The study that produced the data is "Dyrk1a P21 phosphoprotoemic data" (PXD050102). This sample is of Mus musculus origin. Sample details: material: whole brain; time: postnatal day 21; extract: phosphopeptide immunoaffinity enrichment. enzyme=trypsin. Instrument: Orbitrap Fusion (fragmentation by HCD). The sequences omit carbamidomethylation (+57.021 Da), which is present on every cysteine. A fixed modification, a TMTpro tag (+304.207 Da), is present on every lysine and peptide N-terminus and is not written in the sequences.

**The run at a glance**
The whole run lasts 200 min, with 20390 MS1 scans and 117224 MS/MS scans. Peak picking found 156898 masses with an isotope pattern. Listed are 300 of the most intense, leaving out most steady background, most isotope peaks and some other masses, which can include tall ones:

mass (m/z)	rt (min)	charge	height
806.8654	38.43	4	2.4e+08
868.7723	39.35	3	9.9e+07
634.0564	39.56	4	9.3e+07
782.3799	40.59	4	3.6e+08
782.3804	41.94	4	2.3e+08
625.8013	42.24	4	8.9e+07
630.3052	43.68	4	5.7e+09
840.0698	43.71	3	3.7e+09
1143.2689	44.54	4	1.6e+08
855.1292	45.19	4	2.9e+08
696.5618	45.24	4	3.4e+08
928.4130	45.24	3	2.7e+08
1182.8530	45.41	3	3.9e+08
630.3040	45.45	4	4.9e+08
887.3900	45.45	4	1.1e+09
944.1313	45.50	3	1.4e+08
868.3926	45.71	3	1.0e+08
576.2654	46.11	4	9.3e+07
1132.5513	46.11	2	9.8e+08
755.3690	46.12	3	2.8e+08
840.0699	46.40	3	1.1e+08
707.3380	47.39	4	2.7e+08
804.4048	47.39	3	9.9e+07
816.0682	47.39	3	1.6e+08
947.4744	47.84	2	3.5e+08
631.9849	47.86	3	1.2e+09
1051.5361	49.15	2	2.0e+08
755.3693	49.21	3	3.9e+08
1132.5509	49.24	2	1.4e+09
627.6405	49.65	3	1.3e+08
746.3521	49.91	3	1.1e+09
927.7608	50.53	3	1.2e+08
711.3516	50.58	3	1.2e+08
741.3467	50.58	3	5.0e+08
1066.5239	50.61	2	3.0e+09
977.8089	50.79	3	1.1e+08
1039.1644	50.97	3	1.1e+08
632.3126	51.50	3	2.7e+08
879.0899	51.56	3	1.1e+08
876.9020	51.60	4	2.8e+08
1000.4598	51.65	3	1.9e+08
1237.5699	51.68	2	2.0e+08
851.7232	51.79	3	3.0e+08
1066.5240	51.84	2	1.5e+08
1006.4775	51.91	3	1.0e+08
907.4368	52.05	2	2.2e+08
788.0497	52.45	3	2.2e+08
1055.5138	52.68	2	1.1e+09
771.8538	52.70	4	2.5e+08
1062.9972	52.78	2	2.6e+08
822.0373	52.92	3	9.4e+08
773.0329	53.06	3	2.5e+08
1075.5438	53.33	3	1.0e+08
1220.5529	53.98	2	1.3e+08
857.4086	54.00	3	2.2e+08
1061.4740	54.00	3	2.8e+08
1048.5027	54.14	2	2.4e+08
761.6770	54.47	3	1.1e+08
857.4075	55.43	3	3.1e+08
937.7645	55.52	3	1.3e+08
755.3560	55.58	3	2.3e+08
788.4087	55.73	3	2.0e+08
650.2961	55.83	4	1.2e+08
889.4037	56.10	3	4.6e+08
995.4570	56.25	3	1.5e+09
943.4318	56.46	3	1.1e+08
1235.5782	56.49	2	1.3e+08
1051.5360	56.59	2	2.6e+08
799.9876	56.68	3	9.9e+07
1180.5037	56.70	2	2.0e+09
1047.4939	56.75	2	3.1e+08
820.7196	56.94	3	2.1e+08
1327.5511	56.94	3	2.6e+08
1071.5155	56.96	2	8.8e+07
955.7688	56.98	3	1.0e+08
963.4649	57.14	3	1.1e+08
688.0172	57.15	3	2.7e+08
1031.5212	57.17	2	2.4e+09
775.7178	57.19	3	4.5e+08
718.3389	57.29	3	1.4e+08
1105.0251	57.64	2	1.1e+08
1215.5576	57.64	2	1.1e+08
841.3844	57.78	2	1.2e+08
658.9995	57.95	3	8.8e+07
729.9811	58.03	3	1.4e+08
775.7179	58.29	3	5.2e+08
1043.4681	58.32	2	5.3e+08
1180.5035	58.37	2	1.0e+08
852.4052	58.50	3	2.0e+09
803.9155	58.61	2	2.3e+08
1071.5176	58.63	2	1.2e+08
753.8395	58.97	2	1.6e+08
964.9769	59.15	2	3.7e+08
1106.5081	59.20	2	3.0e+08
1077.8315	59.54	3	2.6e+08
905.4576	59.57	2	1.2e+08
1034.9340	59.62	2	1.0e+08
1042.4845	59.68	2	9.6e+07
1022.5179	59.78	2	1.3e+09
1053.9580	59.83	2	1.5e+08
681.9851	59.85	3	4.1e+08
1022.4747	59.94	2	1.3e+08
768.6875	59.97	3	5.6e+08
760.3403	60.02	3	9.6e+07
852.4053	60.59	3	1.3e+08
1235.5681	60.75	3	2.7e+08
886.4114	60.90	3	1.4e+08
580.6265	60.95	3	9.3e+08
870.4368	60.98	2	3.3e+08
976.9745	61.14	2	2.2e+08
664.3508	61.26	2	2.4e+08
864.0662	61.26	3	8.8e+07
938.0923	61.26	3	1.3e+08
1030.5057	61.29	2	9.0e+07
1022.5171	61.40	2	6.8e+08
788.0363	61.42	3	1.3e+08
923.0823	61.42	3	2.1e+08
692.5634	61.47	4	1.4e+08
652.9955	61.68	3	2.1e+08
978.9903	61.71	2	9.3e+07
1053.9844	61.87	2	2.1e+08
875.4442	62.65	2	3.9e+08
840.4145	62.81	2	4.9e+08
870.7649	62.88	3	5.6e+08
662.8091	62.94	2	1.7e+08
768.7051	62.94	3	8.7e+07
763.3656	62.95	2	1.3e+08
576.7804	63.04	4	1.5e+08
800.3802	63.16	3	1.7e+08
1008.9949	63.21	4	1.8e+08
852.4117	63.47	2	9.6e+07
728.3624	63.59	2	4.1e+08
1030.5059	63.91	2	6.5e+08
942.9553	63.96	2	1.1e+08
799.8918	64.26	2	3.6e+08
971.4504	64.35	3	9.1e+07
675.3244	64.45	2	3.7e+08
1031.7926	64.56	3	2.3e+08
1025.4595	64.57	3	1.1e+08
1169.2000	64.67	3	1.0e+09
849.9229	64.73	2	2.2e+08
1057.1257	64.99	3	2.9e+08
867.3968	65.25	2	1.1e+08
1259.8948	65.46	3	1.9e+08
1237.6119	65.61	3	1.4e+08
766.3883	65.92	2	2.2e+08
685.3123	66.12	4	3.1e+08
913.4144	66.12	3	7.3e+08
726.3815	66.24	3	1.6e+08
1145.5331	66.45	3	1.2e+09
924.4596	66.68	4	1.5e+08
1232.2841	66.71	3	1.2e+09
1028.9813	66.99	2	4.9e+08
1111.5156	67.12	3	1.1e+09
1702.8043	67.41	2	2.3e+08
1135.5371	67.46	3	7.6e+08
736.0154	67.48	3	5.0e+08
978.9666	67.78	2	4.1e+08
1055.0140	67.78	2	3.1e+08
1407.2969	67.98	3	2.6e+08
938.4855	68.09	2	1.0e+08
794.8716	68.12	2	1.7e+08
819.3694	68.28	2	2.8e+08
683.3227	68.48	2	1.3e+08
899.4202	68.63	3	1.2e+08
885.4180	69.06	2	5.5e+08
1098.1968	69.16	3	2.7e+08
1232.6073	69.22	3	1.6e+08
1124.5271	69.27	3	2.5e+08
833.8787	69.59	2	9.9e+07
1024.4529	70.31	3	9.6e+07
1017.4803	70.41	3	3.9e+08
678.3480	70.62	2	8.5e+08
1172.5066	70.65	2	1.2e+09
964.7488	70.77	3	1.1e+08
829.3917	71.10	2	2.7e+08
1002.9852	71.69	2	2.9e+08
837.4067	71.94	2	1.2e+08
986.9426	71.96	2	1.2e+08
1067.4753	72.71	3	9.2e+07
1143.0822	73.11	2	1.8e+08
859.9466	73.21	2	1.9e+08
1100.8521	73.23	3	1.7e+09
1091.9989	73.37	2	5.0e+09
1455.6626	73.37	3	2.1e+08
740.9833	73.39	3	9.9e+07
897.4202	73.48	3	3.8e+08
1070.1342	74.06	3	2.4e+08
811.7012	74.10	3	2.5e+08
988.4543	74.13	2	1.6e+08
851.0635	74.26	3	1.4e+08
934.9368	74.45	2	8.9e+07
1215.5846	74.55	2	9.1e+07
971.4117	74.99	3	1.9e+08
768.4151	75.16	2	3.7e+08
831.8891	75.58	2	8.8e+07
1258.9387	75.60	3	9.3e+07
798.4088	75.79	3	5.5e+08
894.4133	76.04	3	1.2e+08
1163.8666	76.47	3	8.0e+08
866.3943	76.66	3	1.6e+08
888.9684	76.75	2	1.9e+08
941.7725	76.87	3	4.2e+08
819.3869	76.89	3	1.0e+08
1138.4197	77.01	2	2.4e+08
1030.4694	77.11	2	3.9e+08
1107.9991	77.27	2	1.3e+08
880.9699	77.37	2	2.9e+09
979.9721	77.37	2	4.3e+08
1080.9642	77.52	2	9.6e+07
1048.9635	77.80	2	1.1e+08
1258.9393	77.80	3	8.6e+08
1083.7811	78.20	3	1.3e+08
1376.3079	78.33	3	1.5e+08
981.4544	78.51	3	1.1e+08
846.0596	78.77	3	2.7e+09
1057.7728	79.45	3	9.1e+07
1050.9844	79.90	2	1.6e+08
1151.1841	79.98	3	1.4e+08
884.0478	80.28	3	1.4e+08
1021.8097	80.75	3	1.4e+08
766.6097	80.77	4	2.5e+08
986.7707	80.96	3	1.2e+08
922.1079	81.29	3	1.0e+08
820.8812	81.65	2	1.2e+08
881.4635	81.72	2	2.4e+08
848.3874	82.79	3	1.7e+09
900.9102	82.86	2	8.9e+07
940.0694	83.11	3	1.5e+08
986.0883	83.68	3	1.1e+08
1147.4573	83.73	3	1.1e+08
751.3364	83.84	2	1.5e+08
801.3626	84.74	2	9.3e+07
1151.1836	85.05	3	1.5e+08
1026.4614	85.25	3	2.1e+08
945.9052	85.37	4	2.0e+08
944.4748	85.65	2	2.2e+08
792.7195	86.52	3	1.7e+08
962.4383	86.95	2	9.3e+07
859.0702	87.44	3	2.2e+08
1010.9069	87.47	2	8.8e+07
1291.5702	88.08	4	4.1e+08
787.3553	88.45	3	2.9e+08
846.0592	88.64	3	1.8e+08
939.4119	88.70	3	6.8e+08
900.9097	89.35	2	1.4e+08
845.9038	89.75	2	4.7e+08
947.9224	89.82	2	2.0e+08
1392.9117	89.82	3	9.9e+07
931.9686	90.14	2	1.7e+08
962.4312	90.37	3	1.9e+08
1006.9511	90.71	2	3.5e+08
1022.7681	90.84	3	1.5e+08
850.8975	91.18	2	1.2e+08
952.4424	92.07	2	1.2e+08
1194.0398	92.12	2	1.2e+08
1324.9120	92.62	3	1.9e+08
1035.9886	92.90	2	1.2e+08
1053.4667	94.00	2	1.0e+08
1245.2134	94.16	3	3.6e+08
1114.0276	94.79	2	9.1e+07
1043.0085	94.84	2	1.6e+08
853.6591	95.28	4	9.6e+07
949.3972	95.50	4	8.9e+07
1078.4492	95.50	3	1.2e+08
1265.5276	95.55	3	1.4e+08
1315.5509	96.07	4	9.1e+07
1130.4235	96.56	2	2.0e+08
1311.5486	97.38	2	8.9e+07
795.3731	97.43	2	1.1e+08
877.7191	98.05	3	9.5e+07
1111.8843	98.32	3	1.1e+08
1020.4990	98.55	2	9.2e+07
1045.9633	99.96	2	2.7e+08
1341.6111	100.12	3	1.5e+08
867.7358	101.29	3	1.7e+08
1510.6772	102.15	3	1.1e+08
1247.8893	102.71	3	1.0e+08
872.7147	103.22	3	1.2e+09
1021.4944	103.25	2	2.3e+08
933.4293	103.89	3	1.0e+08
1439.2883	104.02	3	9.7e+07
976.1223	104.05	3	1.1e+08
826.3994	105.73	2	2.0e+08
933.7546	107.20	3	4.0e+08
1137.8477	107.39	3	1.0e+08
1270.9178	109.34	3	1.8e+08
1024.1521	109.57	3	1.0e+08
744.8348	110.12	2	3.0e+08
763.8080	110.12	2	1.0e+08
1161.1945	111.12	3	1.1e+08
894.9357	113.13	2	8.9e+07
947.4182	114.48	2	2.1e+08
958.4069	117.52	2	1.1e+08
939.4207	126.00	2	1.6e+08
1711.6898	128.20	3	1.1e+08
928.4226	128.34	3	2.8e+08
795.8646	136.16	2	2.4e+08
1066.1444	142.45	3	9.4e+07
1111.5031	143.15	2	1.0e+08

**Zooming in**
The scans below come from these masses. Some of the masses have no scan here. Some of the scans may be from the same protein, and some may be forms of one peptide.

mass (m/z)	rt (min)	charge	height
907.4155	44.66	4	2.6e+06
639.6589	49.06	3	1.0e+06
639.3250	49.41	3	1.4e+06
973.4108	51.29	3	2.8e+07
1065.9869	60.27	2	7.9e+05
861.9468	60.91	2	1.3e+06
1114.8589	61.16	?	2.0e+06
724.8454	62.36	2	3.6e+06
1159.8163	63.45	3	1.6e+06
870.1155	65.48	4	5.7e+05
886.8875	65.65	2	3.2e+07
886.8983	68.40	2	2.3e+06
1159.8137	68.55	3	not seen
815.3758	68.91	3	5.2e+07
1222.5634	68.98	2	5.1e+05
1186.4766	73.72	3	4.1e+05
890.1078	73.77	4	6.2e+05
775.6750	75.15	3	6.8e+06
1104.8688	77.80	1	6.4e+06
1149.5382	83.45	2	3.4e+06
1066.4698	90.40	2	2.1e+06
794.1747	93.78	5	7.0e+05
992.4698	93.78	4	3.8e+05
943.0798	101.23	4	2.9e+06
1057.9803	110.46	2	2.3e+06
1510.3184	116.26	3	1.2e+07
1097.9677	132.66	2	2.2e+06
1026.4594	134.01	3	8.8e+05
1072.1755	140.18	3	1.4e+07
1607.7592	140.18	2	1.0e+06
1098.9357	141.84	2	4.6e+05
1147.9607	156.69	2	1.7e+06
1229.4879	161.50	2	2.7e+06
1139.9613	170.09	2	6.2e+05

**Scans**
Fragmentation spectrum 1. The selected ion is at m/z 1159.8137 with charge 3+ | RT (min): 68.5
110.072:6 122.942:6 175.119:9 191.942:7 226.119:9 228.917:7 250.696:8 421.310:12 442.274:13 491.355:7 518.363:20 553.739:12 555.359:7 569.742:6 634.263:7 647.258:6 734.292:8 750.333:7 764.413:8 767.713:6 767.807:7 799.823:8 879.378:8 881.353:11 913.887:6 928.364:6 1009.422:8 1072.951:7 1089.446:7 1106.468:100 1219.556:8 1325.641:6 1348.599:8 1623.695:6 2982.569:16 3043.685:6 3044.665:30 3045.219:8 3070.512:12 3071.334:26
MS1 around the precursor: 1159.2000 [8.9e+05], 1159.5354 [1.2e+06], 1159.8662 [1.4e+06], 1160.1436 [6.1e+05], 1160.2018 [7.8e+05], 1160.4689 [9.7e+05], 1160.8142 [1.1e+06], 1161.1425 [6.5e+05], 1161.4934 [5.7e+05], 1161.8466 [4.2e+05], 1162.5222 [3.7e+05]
Suggested sequence: HLGS(ph)EDDETNDEESSTEIPQFSSCSHR (good, 90%)
Protein: Microtubule-associated serine/threonine-protein kinase 3 (Mast3, Q3U214)
Peak assignments:
ion	m/z
y1	175.119
b1	442.274
b2	555.359
b7^2	569.742
b8^2	634.263
b13^2	928.364
b11-H3PO4^2	750.333
b13-H3PO4^2	879.378
imm(H)	110.072

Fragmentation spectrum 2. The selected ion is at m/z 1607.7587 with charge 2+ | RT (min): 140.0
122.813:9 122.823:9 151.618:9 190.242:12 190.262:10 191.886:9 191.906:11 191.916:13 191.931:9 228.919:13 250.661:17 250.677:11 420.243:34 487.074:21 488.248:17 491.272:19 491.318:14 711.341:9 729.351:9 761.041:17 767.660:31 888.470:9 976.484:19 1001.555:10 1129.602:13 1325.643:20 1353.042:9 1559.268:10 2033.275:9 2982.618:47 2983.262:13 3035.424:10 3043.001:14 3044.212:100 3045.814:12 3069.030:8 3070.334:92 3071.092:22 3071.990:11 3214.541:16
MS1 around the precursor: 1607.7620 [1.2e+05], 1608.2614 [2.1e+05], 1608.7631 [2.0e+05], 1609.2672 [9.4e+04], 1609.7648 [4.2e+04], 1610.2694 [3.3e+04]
Suggested sequence: DPLEEIQPLNDLDESQPPAPGS(ph)PESR (good, 85%)
Protein: Microtubule-associated serine/threonine-protein kinase 3 (Mast3, Q3U214)
Peak assignments:
ion	m/z
y4	488.248
b1	420.243
b5	888.470
b6	1001.555
b7	1129.602
y7-H3PO4	711.341
y10-H3PO4	976.484
parent	3214.541

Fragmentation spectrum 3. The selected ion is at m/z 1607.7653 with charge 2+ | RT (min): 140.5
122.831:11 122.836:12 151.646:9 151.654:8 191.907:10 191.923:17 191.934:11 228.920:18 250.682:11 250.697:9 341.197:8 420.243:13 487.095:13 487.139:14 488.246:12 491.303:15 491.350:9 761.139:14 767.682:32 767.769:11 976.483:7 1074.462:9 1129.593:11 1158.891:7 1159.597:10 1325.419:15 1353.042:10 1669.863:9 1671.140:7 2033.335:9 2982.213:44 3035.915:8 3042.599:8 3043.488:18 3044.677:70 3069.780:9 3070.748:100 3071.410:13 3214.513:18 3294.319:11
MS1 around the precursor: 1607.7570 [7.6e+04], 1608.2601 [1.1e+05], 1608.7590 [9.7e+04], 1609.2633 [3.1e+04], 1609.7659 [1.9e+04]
The same precursor as scan 2 and at about the same time. Shared peaks include scan 2's b1, b7 and y4.
Suggested sequence: DPLEEIQPLNDLDESQPPAPGS(ph)PESR (tentative, 60%)
Protein: Microtubule-associated serine/threonine-protein kinase 3 (Mast3, Q3U214), if the peptide is right
Peak assignments:
ion	m/z
y4	488.246
y10	1074.462
b1	420.243
b7	1129.593
y10-H3PO4	976.483
parent	3214.513

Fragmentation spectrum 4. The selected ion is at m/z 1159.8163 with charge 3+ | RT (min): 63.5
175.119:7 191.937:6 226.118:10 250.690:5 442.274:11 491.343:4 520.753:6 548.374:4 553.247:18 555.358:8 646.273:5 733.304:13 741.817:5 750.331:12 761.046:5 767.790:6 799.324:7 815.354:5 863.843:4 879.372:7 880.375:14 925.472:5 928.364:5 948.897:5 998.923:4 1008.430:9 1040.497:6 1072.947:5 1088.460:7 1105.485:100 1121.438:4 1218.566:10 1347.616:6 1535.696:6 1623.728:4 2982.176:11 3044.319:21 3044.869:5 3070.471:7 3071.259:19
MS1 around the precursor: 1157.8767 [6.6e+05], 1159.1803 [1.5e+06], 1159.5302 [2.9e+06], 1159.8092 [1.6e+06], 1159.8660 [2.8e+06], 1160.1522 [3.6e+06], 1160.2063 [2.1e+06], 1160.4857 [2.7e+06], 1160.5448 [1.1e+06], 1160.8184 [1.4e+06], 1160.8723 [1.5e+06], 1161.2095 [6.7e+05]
The same precursor as scan 1, but 5 min earlier. Recurring here: that scan's b1, b2, b13^2 and y1.
Suggested sequence: HLGS(ph)EDDETNDEESSTEIPQFSSCSHR (firm, 99%)
Protein: Microtubule-associated serine/threonine-protein kinase 3 (Mast3, Q3U214)
Peak assignments:
ion	m/z
y1	175.119
y5	646.273
y6	733.304
y7	880.375
y8	1008.430
y9	1105.485
y9^2	553.247
y10	1218.566
y11	1347.616
y13	1535.696
b1	442.274
b2	555.358
b11^2	799.324
b12^2	863.843
b13^2	928.364
y9-NH3	1088.460
b6-H3PO4	925.472
b7-H3PO4	1040.497
b7-H3PO4^2	520.753
b11-H3PO4^2	750.331
b13-H3PO4^2	879.372
b17-H2O^2	1121.438
int PQ	226.118

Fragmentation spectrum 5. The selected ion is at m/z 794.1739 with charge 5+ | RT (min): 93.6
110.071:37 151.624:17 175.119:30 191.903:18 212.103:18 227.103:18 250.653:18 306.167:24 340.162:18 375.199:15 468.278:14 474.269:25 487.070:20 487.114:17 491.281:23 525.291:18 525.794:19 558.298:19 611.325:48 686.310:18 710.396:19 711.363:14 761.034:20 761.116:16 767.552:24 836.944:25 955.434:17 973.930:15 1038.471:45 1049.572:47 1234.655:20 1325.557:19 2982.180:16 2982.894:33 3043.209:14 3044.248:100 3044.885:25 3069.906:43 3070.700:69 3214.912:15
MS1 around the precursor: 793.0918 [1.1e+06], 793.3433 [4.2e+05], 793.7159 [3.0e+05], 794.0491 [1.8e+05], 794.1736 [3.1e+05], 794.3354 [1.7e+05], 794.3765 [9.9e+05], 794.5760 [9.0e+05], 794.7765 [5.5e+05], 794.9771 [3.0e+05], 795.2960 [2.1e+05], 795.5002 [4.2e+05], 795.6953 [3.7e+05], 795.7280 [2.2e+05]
Suggested sequence: YQDEDT(ph)PPLEHS(ph)PAHLPNQVNAPELVHVAER (good, 90%)
Protein: a variant or close relative of Disks large homolog 4 (Dlg4, Q62108)
Peak assignments:
ion	m/z
y1	175.119
y3	375.199
y4	474.269
y5	611.325
y5^2	306.167
y6	710.396
y9	1049.572
y9^2	525.291
y11	1234.655
y15^2	836.944
y15^3	558.298
b1	468.278
b3	711.363
b5	955.434
b6-H3PO4	1038.471
b14-H3PO4^2	973.930
int PN	212.103
int PE	227.103
int PNQ	340.162
imm(H)	110.071
y9^2+i	525.794

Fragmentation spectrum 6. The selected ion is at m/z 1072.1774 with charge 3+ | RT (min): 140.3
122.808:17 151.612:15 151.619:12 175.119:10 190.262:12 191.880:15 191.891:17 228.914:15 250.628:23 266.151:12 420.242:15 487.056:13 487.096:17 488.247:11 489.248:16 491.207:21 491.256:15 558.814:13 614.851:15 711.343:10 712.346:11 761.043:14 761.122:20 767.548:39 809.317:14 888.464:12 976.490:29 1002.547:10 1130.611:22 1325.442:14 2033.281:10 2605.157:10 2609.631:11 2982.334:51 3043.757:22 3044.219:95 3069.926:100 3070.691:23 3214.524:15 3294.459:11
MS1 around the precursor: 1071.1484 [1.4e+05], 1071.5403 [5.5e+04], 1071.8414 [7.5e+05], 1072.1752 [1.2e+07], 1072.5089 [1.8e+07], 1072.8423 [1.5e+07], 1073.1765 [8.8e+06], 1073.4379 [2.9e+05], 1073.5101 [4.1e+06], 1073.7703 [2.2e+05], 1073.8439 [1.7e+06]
The same neutral mass as scan 2, in a different charge state and at about the same time. Recurring here: that scan's b1, b5 and y4.
Suggested sequence: DPLEEIQPLNDLDESQPPAPGS(ph)PESR (tentative, 60%)
Protein: Microtubule-associated serine/threonine-protein kinase 3 (Mast3, Q3U214), if the peptide is right
Peak assignments:
ion	m/z
y1	175.119
y4	488.247
y7	809.317
b1	420.242
b5	888.464
y7-H3PO4	711.343
y10-H3PO4	976.490
parent	3214.524

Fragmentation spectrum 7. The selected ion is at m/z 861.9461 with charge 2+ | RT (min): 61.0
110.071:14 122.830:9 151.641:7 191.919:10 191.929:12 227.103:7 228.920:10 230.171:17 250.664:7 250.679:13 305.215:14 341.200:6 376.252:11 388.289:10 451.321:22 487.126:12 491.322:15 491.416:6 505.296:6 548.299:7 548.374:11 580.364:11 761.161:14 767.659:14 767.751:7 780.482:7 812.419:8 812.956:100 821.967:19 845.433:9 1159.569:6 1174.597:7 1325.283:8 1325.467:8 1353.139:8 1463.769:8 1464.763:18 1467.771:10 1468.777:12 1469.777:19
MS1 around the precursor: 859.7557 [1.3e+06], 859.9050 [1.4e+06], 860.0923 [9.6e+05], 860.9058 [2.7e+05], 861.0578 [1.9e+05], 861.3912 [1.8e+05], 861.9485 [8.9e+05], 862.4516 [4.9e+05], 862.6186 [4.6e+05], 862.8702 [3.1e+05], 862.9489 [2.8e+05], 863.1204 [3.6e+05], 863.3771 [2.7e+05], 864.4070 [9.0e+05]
Suggested sequence: AEGVS(ph)DTVEK (fair, 80%)
Protein: Nuclear protein MDM1 (Mdm1, Q9D067), if the peptide is right
Peak assignments:
ion	m/z
y1	451.321
y2	580.364
y4	780.482
b1	376.252
b2	505.296
b6-H3PO4	845.433
b9-H3PO4	1174.597
parent-H3PO4^2	812.956
intact tag	305.215

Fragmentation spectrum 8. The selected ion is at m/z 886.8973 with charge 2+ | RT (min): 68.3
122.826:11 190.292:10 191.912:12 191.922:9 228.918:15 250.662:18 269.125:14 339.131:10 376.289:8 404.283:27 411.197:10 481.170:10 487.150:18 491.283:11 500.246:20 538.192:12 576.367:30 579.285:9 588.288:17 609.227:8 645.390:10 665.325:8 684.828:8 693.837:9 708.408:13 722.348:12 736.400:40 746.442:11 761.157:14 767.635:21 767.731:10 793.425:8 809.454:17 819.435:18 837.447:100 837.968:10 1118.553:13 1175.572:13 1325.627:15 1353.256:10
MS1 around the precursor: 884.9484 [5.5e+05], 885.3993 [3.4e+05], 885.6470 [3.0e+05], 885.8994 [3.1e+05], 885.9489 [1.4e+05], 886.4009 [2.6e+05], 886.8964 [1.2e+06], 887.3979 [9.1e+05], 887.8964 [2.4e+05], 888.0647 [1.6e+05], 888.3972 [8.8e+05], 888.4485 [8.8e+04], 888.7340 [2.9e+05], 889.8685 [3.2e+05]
Suggested sequence: VTACTPS(ph)DGPGGGAAA (good, 90%)
Protein: Delta-type opioid receptor (Oprd1, P32300)
Peak assignments:
ion	m/z
y7	500.246
b1	404.283
b3	576.367
b4	736.400
b5	837.447
b5-H2O	819.435
b8-H3PO4	1118.553
b9-H3PO4	1175.572
a1	376.289
a4	708.408
a5	809.454
int GPGG	269.125
int PGGGAA	411.197

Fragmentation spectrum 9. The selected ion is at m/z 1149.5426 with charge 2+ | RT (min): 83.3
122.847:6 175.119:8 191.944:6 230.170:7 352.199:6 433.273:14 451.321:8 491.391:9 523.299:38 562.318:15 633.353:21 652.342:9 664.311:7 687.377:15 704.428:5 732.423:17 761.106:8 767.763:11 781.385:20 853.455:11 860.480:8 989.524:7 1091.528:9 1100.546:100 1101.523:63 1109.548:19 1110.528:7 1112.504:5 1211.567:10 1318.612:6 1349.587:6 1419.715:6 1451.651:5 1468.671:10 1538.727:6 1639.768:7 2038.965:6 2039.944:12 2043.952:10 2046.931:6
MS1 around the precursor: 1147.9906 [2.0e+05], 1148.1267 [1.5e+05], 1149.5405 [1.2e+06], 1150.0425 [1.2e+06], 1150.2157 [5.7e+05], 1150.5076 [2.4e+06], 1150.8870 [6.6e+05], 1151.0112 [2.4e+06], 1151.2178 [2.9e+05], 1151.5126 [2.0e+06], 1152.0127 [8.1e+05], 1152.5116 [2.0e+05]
Suggested sequence: QEAVQEVS(ph)FDEEPGPPR (firm, 99%)
Protein: Microtubule-associated serine/threonine-protein kinase 3 (Mast3, Q3U214)
Peak assignments:
ion	m/z
y1	175.119
y5	523.299
y6	652.342
y7	781.385
b1	433.273
b2	562.318
b3	633.353
b4	732.423
b5	860.480
b6	989.524
y3-NH3	352.199
y10-H3PO4	1112.504
y11-H3PO4	1211.567
y13-H3PO4	1468.671
b10-H3PO4	1419.715
a4	704.428
parent-H3PO4^2	1100.546

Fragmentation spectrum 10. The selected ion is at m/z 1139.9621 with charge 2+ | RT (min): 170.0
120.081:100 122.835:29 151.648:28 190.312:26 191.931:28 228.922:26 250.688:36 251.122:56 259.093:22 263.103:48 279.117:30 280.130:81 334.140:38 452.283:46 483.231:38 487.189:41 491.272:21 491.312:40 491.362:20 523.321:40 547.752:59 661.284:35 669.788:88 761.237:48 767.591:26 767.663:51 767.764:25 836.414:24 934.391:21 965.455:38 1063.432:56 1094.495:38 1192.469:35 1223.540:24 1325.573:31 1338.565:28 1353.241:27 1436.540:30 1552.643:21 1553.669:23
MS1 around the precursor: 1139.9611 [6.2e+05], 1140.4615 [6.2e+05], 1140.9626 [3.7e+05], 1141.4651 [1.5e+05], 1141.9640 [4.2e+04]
Suggested sequence: FAES(ph)DEEEDVDFAMFN (firm, 99%)
Protein: DNA topoisomerase 2-beta (Top2b, Q64511)
Peak assignments:
ion	m/z
y2	280.130
b1	452.283
b2	523.321
b5	934.391
b6	1063.432
b7	1192.469
b9	1436.540
y2-NH3	263.103
b5-H3PO4	836.414
b6-H3PO4	965.455
b7-H3PO4	1094.495
b8-H3PO4	1223.540
b9-H3PO4	1338.565
int MF-CO	251.122
int EE	259.093
int MF	279.117
int DFA	334.140
imm(F)	120.081

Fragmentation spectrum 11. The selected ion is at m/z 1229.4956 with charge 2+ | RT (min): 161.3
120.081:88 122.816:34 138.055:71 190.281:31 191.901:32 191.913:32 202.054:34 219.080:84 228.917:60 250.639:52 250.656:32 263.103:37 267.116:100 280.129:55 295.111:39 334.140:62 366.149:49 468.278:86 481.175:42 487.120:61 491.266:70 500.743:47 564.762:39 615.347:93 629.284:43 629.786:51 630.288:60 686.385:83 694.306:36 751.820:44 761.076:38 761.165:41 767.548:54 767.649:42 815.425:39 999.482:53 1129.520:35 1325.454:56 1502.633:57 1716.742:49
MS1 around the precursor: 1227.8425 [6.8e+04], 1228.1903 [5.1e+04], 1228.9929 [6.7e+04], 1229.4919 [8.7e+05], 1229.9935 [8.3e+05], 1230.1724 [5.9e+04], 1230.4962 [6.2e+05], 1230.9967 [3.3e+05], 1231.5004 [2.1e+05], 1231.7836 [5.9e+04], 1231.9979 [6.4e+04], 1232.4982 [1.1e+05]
Suggested sequence: YFAES(ph)DEEEDVDFAM(ox)FN (good, 90%)
Protein: DNA topoisomerase 2-beta (Top2b, Q64511)
Peak assignments:
ion	m/z
y2	280.129
b1	468.278
b2	615.347
b3	686.385
b4	815.425
y2-NH3	263.103
y4-NH3	481.175
b6-H3PO4	999.482
int DFA	334.140
int FAM(ox)	366.149
imm(F)	120.081

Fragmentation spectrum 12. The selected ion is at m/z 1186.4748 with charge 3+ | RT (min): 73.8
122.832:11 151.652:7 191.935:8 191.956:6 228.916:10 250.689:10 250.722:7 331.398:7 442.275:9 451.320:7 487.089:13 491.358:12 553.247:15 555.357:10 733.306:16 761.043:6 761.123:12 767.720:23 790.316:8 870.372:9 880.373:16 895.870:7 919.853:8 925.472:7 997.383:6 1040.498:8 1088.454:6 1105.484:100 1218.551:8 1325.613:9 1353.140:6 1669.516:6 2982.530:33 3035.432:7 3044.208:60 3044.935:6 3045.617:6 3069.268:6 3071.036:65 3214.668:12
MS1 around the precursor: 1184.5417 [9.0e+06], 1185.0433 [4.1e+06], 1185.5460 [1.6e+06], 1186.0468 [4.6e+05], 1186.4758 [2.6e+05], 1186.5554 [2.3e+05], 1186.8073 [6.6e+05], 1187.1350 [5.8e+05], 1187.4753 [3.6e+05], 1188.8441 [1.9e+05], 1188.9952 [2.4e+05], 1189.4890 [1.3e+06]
Relative to scan 4, the neutral mass is about 79.98 Da heavier. Shared peaks include scan 4's b1, b2, y6, y7, y9 and y9^2.
Suggested sequence: HLGS(ph)EDDET(ph)NDEESSTEIPQFSSCSHR (fair, 70%); HLGS(ph)EDDETNDEESS(ph)TEIPQFSSCSHR (speculative, 5%); HLGS(ph)EDDETNDEES(ph)STEIPQFSSCSHR (speculative, 5%)
These differ only in where the modification sits.
Protein: Microtubule-associated serine/threonine-protein kinase 3 (Mast3, Q3U214)
Peak assignments for the leading candidate:
ion	m/z
y6	733.306
y7	880.373
y9	1105.484
y9^2	553.247
b1	442.275
b2	555.357
y9-NH3	1088.454
b6-H3PO4	925.472
b7-H3PO4	1040.498
b11-H3PO4^2	790.316

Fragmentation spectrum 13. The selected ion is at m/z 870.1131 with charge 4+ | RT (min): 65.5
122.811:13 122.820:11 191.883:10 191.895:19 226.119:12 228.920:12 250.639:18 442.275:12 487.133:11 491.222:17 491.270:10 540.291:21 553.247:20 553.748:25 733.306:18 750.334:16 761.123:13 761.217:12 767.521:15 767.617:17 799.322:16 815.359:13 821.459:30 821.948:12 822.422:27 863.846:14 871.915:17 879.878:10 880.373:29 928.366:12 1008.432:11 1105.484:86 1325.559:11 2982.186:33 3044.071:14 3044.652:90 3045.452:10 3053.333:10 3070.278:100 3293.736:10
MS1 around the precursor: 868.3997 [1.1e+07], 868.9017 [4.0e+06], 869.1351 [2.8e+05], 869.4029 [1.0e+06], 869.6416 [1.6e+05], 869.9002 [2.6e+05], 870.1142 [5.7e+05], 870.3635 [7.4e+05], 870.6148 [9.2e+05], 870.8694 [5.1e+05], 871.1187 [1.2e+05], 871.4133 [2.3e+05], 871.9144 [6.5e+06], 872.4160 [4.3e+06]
The same neutral mass as scan 4, at another charge, but 2 min later. Recurring here: scan 4's b11^2, b12^2, b13^2, y6, y7, y8, y9 and y9^2.
Suggested sequence: HLGS(ph)EDDETNDEESSTEIPQFSSCSHR (fair, 70%); HLGSEDDET(ph)NDEESSTEIPQFSSCSHR (speculative, 20%)
These differ only in where the modification sits.
Protein: Microtubule-associated serine/threonine-protein kinase 3 (Mast3, Q3U214)
Peak assignments for the leading candidate:
ion	m/z
y6	733.306
y7	880.373
y8	1008.432
y9	1105.484
y9^2	553.247
b1	442.275
b11^2	799.322
b12^2	863.846
b13^2	928.366
b11-H3PO4^2	750.334
y9^2+i	553.748

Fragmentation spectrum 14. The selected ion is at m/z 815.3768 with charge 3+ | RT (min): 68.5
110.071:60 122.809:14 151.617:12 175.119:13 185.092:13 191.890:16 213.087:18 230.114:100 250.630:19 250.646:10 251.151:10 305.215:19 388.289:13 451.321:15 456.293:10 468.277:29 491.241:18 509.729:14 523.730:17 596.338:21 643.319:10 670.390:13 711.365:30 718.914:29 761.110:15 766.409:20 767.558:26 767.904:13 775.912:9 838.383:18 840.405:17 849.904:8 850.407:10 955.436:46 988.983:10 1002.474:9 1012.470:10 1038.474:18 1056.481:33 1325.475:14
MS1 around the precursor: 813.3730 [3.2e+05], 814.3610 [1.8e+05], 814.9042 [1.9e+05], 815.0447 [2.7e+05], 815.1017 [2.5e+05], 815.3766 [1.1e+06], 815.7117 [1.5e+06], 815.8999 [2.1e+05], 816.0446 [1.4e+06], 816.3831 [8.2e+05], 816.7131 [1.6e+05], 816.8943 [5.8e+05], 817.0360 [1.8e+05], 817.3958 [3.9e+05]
Against scan 5, this peptide measures about 1522.72 Da lighter. Recurring here: that scan's b1, b3 and b5.
Suggested sequence: YQDEDTPPLEHS(ph)PAHLPN (firm, 99%)
Protein: Disks large homolog 4 (Dlg4, Q62108)
Peak assignments:
ion	m/z
y2	230.114
b1	468.277
b2	596.338
b3	711.365
b4	840.405
b5	955.436
b6	1056.481
y2-NH3	213.087
b6-H2O	1038.474
b12-H3PO4^2	849.904
b15-H3PO4^2	1002.474
int HL	251.151
imm(H)	110.071
intact tag	305.215
b12-H3PO4^2+i	850.407

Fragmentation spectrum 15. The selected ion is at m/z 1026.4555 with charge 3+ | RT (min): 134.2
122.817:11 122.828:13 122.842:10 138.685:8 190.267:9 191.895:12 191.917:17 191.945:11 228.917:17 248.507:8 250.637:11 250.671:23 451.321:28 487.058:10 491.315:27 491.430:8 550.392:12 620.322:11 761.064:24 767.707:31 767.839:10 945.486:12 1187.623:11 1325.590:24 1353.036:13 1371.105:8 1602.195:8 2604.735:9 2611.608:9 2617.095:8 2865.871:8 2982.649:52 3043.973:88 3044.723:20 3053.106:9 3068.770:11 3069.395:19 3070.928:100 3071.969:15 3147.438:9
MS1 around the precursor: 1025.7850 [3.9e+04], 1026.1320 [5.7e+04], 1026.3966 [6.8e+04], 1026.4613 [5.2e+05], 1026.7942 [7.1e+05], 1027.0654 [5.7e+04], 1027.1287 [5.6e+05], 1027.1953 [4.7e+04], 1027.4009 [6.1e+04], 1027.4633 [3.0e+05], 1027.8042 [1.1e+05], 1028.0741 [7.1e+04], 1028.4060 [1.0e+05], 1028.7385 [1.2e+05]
Suggested sequence: ADEPLDLEVDM(ox)ASEDS(ph)DQS(ph)VK (tentative, 55%); ADEPLDLEVDM(ox)AS(ph)EDSDQS(ph)VK (speculative, 25%); ADEPLDLEVDM(ox)AS(ph)EDS(ph)DQSVK (speculative, 10%)
These differ only in where the modification sits.
Protein: Nuclear protein MDM1 (Mdm1, Q9D067)
Peak assignments for the leading candidate:
ion	m/z
y1	451.321
y2	550.392
b3	620.322
b6	945.486
b8	1187.623

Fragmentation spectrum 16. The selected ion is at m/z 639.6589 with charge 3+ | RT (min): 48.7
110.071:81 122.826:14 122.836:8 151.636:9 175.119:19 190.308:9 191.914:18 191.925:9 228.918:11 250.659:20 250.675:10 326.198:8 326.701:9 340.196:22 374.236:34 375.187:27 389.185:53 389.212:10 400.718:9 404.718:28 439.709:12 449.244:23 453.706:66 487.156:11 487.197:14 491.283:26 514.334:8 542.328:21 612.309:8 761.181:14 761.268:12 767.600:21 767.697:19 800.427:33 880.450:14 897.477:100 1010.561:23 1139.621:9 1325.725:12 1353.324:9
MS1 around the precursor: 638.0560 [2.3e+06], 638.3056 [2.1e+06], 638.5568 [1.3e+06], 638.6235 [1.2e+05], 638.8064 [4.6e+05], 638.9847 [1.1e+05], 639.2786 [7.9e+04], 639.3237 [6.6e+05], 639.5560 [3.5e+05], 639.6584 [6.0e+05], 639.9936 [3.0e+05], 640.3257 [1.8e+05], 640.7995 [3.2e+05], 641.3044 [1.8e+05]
Suggested sequence: S(ph)PAHELPPSQEALR isolated at M+1 (good, 90%)
Protein: SLIT-ROBO Rho GTPase-activating protein 2 (Srgap2, A0A087WNM1)
Peak assignments:
ion	m/z
y1	175.119
y7	800.427
y7^2	400.718
y8	897.477
y8^2	449.244
y9	1010.561
b4^2	389.185
b5^2	453.706
y8-NH3	880.450
b3-H3PO4	542.328
b4-H3PO4^2	340.196
b5-H3PO4^2	404.718
a3	612.309
imm(H)	110.071

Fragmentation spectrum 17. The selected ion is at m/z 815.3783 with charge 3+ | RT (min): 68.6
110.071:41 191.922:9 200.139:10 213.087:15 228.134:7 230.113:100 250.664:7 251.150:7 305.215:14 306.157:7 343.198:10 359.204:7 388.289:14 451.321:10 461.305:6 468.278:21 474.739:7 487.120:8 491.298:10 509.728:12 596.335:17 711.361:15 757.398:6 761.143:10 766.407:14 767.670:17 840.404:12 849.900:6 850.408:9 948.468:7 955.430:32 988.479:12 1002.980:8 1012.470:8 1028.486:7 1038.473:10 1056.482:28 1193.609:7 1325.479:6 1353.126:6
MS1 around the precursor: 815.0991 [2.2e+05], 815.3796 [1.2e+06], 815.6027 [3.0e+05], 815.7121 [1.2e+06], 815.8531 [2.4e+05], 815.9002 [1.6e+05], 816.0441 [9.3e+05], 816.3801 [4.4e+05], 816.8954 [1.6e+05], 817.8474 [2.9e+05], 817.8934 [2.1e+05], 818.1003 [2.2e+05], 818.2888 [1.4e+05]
Same precursor as scan 14 and at about the same time. Shared peaks include scan 14's b1, b2, b3, b4, b5, b6 and y2.
Suggested sequence: YQDEDTPPLEHS(ph)PAHLPN (firm, 99%)
Protein: Disks large homolog 4 (Dlg4, Q62108)
Peak assignments:
ion	m/z
y2	230.113
y3	343.198
b1	468.278
b2	596.335
b3	711.361
b4	840.404
b5	955.430
b6	1056.482
y2-NH3	213.087
y11-H3PO4	1193.609
b6-H2O	1038.473
b12-H3PO4^2	849.900
a6	1028.486
int HL	251.150
int PAH	306.157
imm(H)	110.071
intact tag	305.215
b12-H3PO4^2+i	850.408

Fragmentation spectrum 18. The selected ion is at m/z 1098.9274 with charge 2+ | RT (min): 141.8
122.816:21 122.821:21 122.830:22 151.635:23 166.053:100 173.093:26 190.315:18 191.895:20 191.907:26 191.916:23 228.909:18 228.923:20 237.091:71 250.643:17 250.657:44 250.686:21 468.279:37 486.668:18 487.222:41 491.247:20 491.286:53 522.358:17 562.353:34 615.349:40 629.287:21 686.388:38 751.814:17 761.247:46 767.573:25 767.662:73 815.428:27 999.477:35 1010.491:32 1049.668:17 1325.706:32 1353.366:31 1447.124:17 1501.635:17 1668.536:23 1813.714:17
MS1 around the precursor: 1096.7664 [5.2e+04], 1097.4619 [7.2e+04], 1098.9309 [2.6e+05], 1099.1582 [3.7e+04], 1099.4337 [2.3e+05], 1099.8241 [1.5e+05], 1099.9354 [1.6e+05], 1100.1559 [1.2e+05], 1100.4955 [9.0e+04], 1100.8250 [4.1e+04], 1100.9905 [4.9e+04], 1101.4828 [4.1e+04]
Relative to scan 11, this peptide measures about 261.14 Da lighter. Shared peaks include that scan's b1, b2, b3 and b4.
Suggested sequence: YFAES(ph)DEEEDVDFAM(ox) (firm, 99%)
Protein: DNA topoisomerase 2-beta (Top2b, Q64511)
Peak assignments:
ion	m/z
y1	166.053
y2	237.091
b1	468.279
b2	615.349
b3	686.388
b4	815.428
b12	1813.714
y2-CH4SO	173.093
b6-H3PO4	999.477
b10-H3PO4	1501.635

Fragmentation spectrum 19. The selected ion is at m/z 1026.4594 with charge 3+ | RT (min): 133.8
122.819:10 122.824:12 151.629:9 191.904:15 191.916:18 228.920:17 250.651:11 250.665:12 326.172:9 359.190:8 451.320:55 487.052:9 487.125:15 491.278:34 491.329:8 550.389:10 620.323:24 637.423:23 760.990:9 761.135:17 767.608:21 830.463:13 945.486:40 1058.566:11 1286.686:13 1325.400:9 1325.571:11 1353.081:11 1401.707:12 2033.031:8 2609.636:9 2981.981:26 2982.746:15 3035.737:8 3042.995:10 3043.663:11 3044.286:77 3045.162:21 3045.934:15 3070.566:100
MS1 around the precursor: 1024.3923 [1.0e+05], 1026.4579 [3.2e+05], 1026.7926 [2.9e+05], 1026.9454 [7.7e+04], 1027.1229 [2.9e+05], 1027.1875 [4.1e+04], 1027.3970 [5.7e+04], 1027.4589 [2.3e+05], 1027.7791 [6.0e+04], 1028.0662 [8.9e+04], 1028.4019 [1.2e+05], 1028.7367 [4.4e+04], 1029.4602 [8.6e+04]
Suggested sequence: ADEPLDLEVDM(ox)AS(ph)EDS(ph)DQSVK (firm, 98%)
Protein: Nuclear protein MDM1 (Mdm1, Q9D067)
Peak assignments:
ion	m/z
y1	451.320
y2	550.389
y3	637.423
b2	491.278
b3	620.323
b5	830.463
b6	945.486
b7	1058.566
b9	1286.686
b10	1401.707
int PLD	326.172

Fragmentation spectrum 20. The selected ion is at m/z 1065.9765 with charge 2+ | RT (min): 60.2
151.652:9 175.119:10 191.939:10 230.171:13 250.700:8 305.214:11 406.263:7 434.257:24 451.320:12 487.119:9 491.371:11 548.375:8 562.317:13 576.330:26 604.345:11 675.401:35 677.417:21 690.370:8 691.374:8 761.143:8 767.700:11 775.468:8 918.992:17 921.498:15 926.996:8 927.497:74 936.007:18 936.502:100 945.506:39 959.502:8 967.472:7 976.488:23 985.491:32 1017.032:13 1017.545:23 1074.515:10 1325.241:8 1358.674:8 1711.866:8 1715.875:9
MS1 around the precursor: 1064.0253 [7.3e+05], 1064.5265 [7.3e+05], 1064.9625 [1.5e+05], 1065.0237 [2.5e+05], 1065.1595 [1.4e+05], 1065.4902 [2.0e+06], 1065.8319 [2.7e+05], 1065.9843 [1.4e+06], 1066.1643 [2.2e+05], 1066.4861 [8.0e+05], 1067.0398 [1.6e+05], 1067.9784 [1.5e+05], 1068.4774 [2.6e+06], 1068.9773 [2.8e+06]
Suggested sequence: EQLM(ox)NS(ph)S(ph)LGSGTASLR (fair, 75%); EQLM(ox)NS(ph)SLGS(ph)GTASLR (speculative, 5%); EQLM(ox)NSS(ph)LGS(ph)GTASLR (speculative, 5%)
These differ only in where the modification sits.
Protein: Disks large homolog 4 (Dlg4, Q62108)
Peak assignments for the leading candidate:
ion	m/z
y1	175.119
y6	604.345
y7	691.374
b1	434.257
b2	562.317
b3	675.401
a1	406.263
intact tag	305.214

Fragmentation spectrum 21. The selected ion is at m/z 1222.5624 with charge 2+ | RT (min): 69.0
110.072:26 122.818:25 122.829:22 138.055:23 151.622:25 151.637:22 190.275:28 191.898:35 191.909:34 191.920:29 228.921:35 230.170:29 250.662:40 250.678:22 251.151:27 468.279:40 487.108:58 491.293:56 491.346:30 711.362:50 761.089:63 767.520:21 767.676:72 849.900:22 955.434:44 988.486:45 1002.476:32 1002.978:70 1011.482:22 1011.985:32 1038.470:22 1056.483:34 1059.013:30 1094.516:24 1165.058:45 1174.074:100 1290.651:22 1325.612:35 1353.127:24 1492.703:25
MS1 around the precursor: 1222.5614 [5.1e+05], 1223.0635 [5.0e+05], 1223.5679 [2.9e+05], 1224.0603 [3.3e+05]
The same neutral mass as scan 14, in a different charge state and at about the same time. The peaks in common include scan 14's b1, b3, b5 and b6.
Suggested sequence: YQDEDTPPLEHS(ph)PAHLPN (good, 90%)
Protein: Disks large homolog 4 (Dlg4, Q62108)
Peak assignments:
ion	m/z
b1	468.279
b3	711.362
b5	955.434
b6	1056.483
b10	1492.703
y12-H3PO4	1290.651
b6-H2O	1038.470
b12-H3PO4^2	849.900
b15-H3PO4^2	1002.476
b16-H3PO4^2	1059.013
imm(H)	110.072
b15-H3PO4^2+i	1002.978

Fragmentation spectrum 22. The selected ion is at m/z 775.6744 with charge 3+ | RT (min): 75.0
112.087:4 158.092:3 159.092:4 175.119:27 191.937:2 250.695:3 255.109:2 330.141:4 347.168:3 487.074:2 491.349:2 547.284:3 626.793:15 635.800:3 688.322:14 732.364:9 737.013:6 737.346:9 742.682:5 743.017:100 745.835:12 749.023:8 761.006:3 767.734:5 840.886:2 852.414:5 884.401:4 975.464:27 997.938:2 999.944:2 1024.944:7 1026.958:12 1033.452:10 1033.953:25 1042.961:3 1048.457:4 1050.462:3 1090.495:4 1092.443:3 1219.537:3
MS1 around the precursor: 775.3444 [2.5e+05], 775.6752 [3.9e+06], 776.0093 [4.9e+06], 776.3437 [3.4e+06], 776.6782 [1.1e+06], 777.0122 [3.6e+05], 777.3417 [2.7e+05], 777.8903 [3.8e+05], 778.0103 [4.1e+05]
Suggested sequence: S(ph)FSEDREDGWGQSLGDR (fair, 75%); SFS(ph)EDREDGWGQSLGDR (speculative, 20%)
These differ only in where the modification sits.
Protein: Microtubule-associated serine/threonine-protein kinase 3 (Mast3, Q3U214)
Peak assignments for the leading candidate:
ion	m/z
y1	175.119
y3	347.168
y5	547.284
y7	732.364
y9	975.464
y10	1090.495
y11	1219.537
y12^2	688.322
y13^2	745.835
y1-NH3	158.092
y3-NH3	330.141
b5-H3PO4	852.414
b8-H3PO4^2	626.793
b12-H3PO4^2	840.886
b13-H3PO4^2	884.401
b16-H3PO4^2	1026.958
parent-H3PO4^3	743.017
imm(R-NH3)	112.087
imm(W)	159.092

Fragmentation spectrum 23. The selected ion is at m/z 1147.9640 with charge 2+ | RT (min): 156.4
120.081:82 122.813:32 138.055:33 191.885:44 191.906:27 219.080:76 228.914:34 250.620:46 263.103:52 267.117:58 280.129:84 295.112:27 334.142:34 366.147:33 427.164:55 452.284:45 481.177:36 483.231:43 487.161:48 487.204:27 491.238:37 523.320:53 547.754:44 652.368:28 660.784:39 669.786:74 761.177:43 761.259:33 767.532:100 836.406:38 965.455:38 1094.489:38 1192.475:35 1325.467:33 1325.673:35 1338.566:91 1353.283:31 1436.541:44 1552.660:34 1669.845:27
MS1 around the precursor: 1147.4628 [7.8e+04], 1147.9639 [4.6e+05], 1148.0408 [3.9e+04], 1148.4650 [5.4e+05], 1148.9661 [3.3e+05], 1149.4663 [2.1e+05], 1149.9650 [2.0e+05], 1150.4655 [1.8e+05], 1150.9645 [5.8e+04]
Compared with scan 10, the neutral mass is about 16.00 Da heavier. Recurring here: that scan's b1, b2, b7, b9 and y2.
Suggested sequence: FAES(ph)DEEEDVDFAM(ox)FN (firm, 99%)
Protein: DNA topoisomerase 2-beta (Top2b, Q64511)
Peak assignments:
ion	m/z
y2	280.129
y3	427.164
b1	452.284
b2	523.320
b3	652.368
b7	1192.475
b9	1436.541
y2-NH3	263.103
y4-NH3	481.177
b5-H3PO4	836.406
b6-H3PO4	965.455
b7-H3PO4	1094.489
b9-H3PO4	1338.566
b11-H3PO4	1552.660
int AM(ox)	219.080
int M(ox)F-CO	267.117
int M(ox)F	295.112
int DFA	334.142
int FAM(ox)	366.147
imm(F)	120.081

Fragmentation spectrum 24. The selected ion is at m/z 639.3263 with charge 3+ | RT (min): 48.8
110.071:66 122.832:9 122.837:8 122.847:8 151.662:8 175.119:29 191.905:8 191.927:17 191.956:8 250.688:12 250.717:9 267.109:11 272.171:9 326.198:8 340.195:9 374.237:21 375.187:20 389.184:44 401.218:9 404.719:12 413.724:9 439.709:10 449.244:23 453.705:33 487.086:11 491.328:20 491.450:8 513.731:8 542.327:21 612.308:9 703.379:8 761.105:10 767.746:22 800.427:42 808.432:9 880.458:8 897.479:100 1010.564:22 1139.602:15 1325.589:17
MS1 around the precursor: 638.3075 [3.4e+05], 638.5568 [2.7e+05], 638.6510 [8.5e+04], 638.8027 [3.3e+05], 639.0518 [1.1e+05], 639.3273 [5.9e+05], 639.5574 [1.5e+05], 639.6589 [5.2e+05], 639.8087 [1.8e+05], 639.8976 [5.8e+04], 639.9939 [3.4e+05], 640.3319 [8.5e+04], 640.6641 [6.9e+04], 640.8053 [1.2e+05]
Suggested sequence: S(ph)PAHELPPSQEALR (firm, 99%)
Protein: SLIT-ROBO Rho GTPase-activating protein 2 (Srgap2, A0A087WNM1)
Peak assignments:
ion	m/z
y1	175.119
y6	703.379
y7	800.427
y8	897.479
y8^2	449.244
y9	1010.564
y10	1139.602
b4^2	389.184
b5^2	453.705
y8-NH3	880.458
b3-H3PO4	542.327
b4-H3PO4^2	340.195
b5-H3PO4	808.432
b5-H3PO4^2	404.719
a3	612.308
int HE	267.109
imm(H)	110.071

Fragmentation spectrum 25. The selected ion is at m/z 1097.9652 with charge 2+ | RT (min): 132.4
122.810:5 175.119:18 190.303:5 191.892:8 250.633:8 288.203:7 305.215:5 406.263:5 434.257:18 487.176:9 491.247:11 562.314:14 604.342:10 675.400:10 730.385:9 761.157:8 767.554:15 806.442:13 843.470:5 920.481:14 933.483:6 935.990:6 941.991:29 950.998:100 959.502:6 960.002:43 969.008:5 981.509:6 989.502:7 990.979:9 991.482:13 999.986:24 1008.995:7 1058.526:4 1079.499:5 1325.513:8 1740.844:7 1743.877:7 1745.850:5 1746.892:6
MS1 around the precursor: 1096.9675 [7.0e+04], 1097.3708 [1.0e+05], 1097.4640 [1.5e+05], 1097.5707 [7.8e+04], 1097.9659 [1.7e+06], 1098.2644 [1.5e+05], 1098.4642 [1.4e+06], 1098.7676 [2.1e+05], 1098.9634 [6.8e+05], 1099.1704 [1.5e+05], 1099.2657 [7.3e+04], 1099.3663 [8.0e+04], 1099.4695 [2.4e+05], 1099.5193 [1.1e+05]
Suggested sequence: EQLMNS(ph)S(ph)LGS(ph)GTASLR (good, 90%); EQLMNS(ph)S(ph)LGSGTAS(ph)LR (speculative, 5%)
These differ only in where the modification sits.
Protein: Disks large homolog 4 (Dlg4, Q62108)
Peak assignments for the leading candidate:
ion	m/z
y1	175.119
y2	288.203
y6	604.342
b1	434.257
b2	562.314
b3	675.400
b4	806.442
b5	920.481
y8-H3PO4	730.385
y9-H3PO4	843.470
b6-H3PO4	989.502
a1	406.263
intact tag	305.215

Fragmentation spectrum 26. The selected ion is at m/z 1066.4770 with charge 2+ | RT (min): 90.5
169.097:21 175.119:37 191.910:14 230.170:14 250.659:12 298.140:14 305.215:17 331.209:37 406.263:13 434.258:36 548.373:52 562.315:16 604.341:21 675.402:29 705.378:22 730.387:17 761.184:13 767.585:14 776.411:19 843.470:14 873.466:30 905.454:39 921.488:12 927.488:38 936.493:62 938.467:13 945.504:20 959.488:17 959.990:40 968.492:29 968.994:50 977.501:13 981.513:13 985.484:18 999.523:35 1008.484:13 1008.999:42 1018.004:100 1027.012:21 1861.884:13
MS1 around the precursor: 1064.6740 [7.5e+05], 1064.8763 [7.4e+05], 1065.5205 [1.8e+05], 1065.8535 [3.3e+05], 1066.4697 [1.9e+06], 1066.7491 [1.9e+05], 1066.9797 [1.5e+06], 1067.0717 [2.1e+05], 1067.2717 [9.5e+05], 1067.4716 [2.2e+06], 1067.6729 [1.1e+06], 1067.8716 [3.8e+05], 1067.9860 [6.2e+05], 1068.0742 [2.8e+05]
Suggested sequence: EQLM(ox)NSS(ph)LGS(ph)GTASLR isolated at M+1 (tentative, 60%); EQLM(ox)NS(ph)SLGS(ph)GTASLR isolated at M+1 (speculative, 30%)
These differ only in where the modification sits.
Protein: Disks large homolog 4 (Dlg4, Q62108)
Peak assignments for the leading candidate:
ion	m/z
y1	175.119
y6	604.341
b1	434.258
b2	562.315
b3	675.402
y8-H3PO4	730.387
y9-H3PO4	843.470
a1	406.263
intact tag	305.215

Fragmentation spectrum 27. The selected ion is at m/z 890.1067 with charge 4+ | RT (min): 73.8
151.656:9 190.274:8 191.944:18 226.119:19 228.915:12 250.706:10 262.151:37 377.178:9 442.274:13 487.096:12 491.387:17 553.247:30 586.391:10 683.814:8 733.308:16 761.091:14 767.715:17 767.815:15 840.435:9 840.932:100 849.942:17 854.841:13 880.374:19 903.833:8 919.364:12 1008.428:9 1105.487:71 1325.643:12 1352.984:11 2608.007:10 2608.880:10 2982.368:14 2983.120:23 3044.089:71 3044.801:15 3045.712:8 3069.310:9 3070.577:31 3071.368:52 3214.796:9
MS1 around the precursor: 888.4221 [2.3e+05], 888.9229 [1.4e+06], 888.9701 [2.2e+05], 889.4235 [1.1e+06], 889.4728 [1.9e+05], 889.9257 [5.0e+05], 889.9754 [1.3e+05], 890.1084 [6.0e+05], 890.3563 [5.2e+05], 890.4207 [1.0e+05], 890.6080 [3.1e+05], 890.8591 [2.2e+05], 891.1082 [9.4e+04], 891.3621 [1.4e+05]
Compared with scan 4, the neutral mass is about 79.97 Da heavier. Shared peaks include that scan's b1, y6, y7, y8, y9 and y9^2. Shifted by that mass, divided by the ion's charge: scan 4's b12^2 to 903.833.
Suggested sequence: HLGS(ph)EDDET(ph)NDEESSTEIPQFSSCSHR (good, 85%)
Protein: Microtubule-associated serine/threonine-protein kinase 3 (Mast3, Q3U214)
Peak assignments:
ion	m/z
y6	733.308
y7	880.374
y8	1008.428
y9	1105.487
y9^2	553.247
b1	442.274
b12^2	903.833
b12-H3PO4^2	854.841
b13-H3PO4^2	919.364

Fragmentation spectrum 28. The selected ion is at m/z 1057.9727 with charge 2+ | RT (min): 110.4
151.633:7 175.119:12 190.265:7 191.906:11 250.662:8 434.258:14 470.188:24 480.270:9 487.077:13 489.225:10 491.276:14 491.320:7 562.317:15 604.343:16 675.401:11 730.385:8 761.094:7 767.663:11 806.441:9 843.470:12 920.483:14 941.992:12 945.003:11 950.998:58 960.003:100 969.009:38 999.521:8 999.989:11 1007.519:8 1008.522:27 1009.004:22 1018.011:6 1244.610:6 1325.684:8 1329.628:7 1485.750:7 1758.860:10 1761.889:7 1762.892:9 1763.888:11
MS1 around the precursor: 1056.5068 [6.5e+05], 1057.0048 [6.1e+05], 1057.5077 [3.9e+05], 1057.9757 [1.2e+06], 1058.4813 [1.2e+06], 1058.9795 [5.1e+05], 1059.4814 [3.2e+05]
Against scan 25, the neutral mass is about 79.99 Da lighter. Shared peaks include scan 25's b1, b2, b3, b4, b5, y1 and y6.
Suggested sequence: EQLMNSS(ph)LGS(ph)GTASLR (good, 90%)
Protein: Disks large homolog 4 (Dlg4, Q62108)
Peak assignments:
ion	m/z
y1	175.119
y6	604.343
b1	434.258
b2	562.317
b3	675.401
b4	806.441
b5	920.483
b6	1007.519
y8-H3PO4	730.385
y9-H3PO4	843.470

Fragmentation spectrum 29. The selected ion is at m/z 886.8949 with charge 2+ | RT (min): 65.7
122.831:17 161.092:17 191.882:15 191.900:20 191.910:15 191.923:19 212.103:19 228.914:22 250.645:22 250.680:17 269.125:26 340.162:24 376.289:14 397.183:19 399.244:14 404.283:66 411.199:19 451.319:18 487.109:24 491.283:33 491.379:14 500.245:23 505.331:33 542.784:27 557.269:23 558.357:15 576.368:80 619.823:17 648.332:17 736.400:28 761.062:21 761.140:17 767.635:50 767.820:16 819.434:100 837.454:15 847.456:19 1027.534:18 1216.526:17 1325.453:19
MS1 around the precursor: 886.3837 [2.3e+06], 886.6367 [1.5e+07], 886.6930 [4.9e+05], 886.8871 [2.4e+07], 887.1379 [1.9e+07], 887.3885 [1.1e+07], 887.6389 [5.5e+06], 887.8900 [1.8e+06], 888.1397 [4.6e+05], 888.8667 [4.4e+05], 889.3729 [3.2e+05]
Same precursor as scan 8, but 3 min earlier. Recurring here: scan 8's b1, b3, b4, b5 and y7.
Suggested sequence: VTACTPS(ph)DGPGGGAAA (fair, 65%); VTACT(ph)PSDGPGGGAAA (speculative, 35%)
These differ only in where the modification sits.
Protein: Delta-type opioid receptor (Oprd1, P32300)
Peak assignments for the leading candidate:
ion	m/z
y2	161.092
y7	500.245
y8	557.269
b1	404.283
b2	505.331
b3	576.368
b4	736.400
b5	837.454
b8	1216.526
b3-H2O	558.357
b5-H2O	819.434
a1	376.289
int GPG	212.103
int GPGG	269.125
int PGGGA	340.162
int PGGGAA	411.199

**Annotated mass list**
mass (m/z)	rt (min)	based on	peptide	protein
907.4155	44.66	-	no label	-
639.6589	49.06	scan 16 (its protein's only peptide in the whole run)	S(ph)PAHELPPSQEALR isolated at M+1	Srgap2 (rests on one peptide)
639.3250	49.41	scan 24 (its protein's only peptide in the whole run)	S(ph)PAHELPPSQEALR	Srgap2 (rests on one peptide)
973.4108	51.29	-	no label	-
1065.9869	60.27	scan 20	EQLM(ox)NS(ph)S(ph)LGSGTASLR (site uncertain)	Dlg4
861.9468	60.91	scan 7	AEGVS(ph)DTVEK (uncertain)	Mdm1, if the peptide is right
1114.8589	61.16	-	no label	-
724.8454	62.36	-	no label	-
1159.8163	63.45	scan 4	HLGS(ph)EDDETNDEESSTEIPQFSSCSHR	Mast3
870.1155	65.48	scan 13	HLGS(ph)EDDETNDEESSTEIPQFSSCSHR (site uncertain)	Mast3
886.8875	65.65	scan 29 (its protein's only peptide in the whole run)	VTACTPS(ph)DGPGGGAAA (site uncertain)	Oprd1 (rests on one peptide)
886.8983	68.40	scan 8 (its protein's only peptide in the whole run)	VTACTPS(ph)DGPGGGAAA	Oprd1 (rests on one peptide)
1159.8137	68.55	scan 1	HLGS(ph)EDDETNDEESSTEIPQFSSCSHR	Mast3
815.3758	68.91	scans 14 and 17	YQDEDTPPLEHS(ph)PAHLPN	Dlg4
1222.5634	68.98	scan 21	YQDEDTPPLEHS(ph)PAHLPN	Dlg4
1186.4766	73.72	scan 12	HLGS(ph)EDDET(ph)NDEESSTEIPQFSSCSHR (site uncertain)	Mast3
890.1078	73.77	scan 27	HLGS(ph)EDDET(ph)NDEESSTEIPQFSSCSHR	Mast3
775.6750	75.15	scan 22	S(ph)FSEDREDGWGQSLGDR (site uncertain)	Mast3
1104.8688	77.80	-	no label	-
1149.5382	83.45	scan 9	QEAVQEVS(ph)FDEEPGPPR	Mast3
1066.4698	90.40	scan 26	EQLM(ox)NSS(ph)LGS(ph)GTASLR isolated at M+1 (site uncertain)	Dlg4
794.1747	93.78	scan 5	YQDEDT(ph)PPLEHS(ph)PAHLPNQVNAPELVHVAER	a variant or close relative of Dlg4
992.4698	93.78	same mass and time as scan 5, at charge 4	YQDEDT(ph)PPLEHS(ph)PAHLPNQVNAPELVHVAER	a variant or close relative of Dlg4
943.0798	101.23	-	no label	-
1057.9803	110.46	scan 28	EQLMNSS(ph)LGS(ph)GTASLR	Dlg4
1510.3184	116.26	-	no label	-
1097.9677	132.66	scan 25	EQLMNS(ph)S(ph)LGS(ph)GTASLR (site uncertain)	Dlg4
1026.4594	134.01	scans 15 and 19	ADEPLDLEVDM(ox)AS(ph)EDS(ph)DQSVK	Mdm1
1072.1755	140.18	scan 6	DPLEEIQPLNDLDESQPPAPGS(ph)PESR (uncertain)	Mast3, if the peptide is right
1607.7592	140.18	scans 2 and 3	DPLEEIQPLNDLDESQPPAPGS(ph)PESR	Mast3
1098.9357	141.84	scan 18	YFAES(ph)DEEEDVDFAM(ox)	Top2b
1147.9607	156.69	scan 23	FAES(ph)DEEEDVDFAM(ox)FN	Top2b
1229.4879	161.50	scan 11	YFAES(ph)DEEEDVDFAM(ox)FN	Top2b
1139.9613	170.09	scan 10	FAES(ph)DEEEDVDFAMFN	Top2b

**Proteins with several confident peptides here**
- Scans 1, 2, 4, 9, 12, 13, 22 and 27: 4 peptides of Microtubule-associated serine/threonine-protein kinase 3 (Mast3, Q3U214). These scans cover residues 349-374, 699-725, 748-764 and 1282-1298 of its 1321 residues. Scans 3 and 6 may belong here too.
- Scans 5, 14, 17, 20, 21, 25, 26 and 28: 3 peptides of Disks large homolog 4 (Dlg4, Q62108) or of its close relatives.
- Scans 10, 11, 18 and 23: 3 peptides of DNA topoisomerase 2-beta (Top2b, Q64511). These scans cover residues 1596-1612 of its 1612 residues.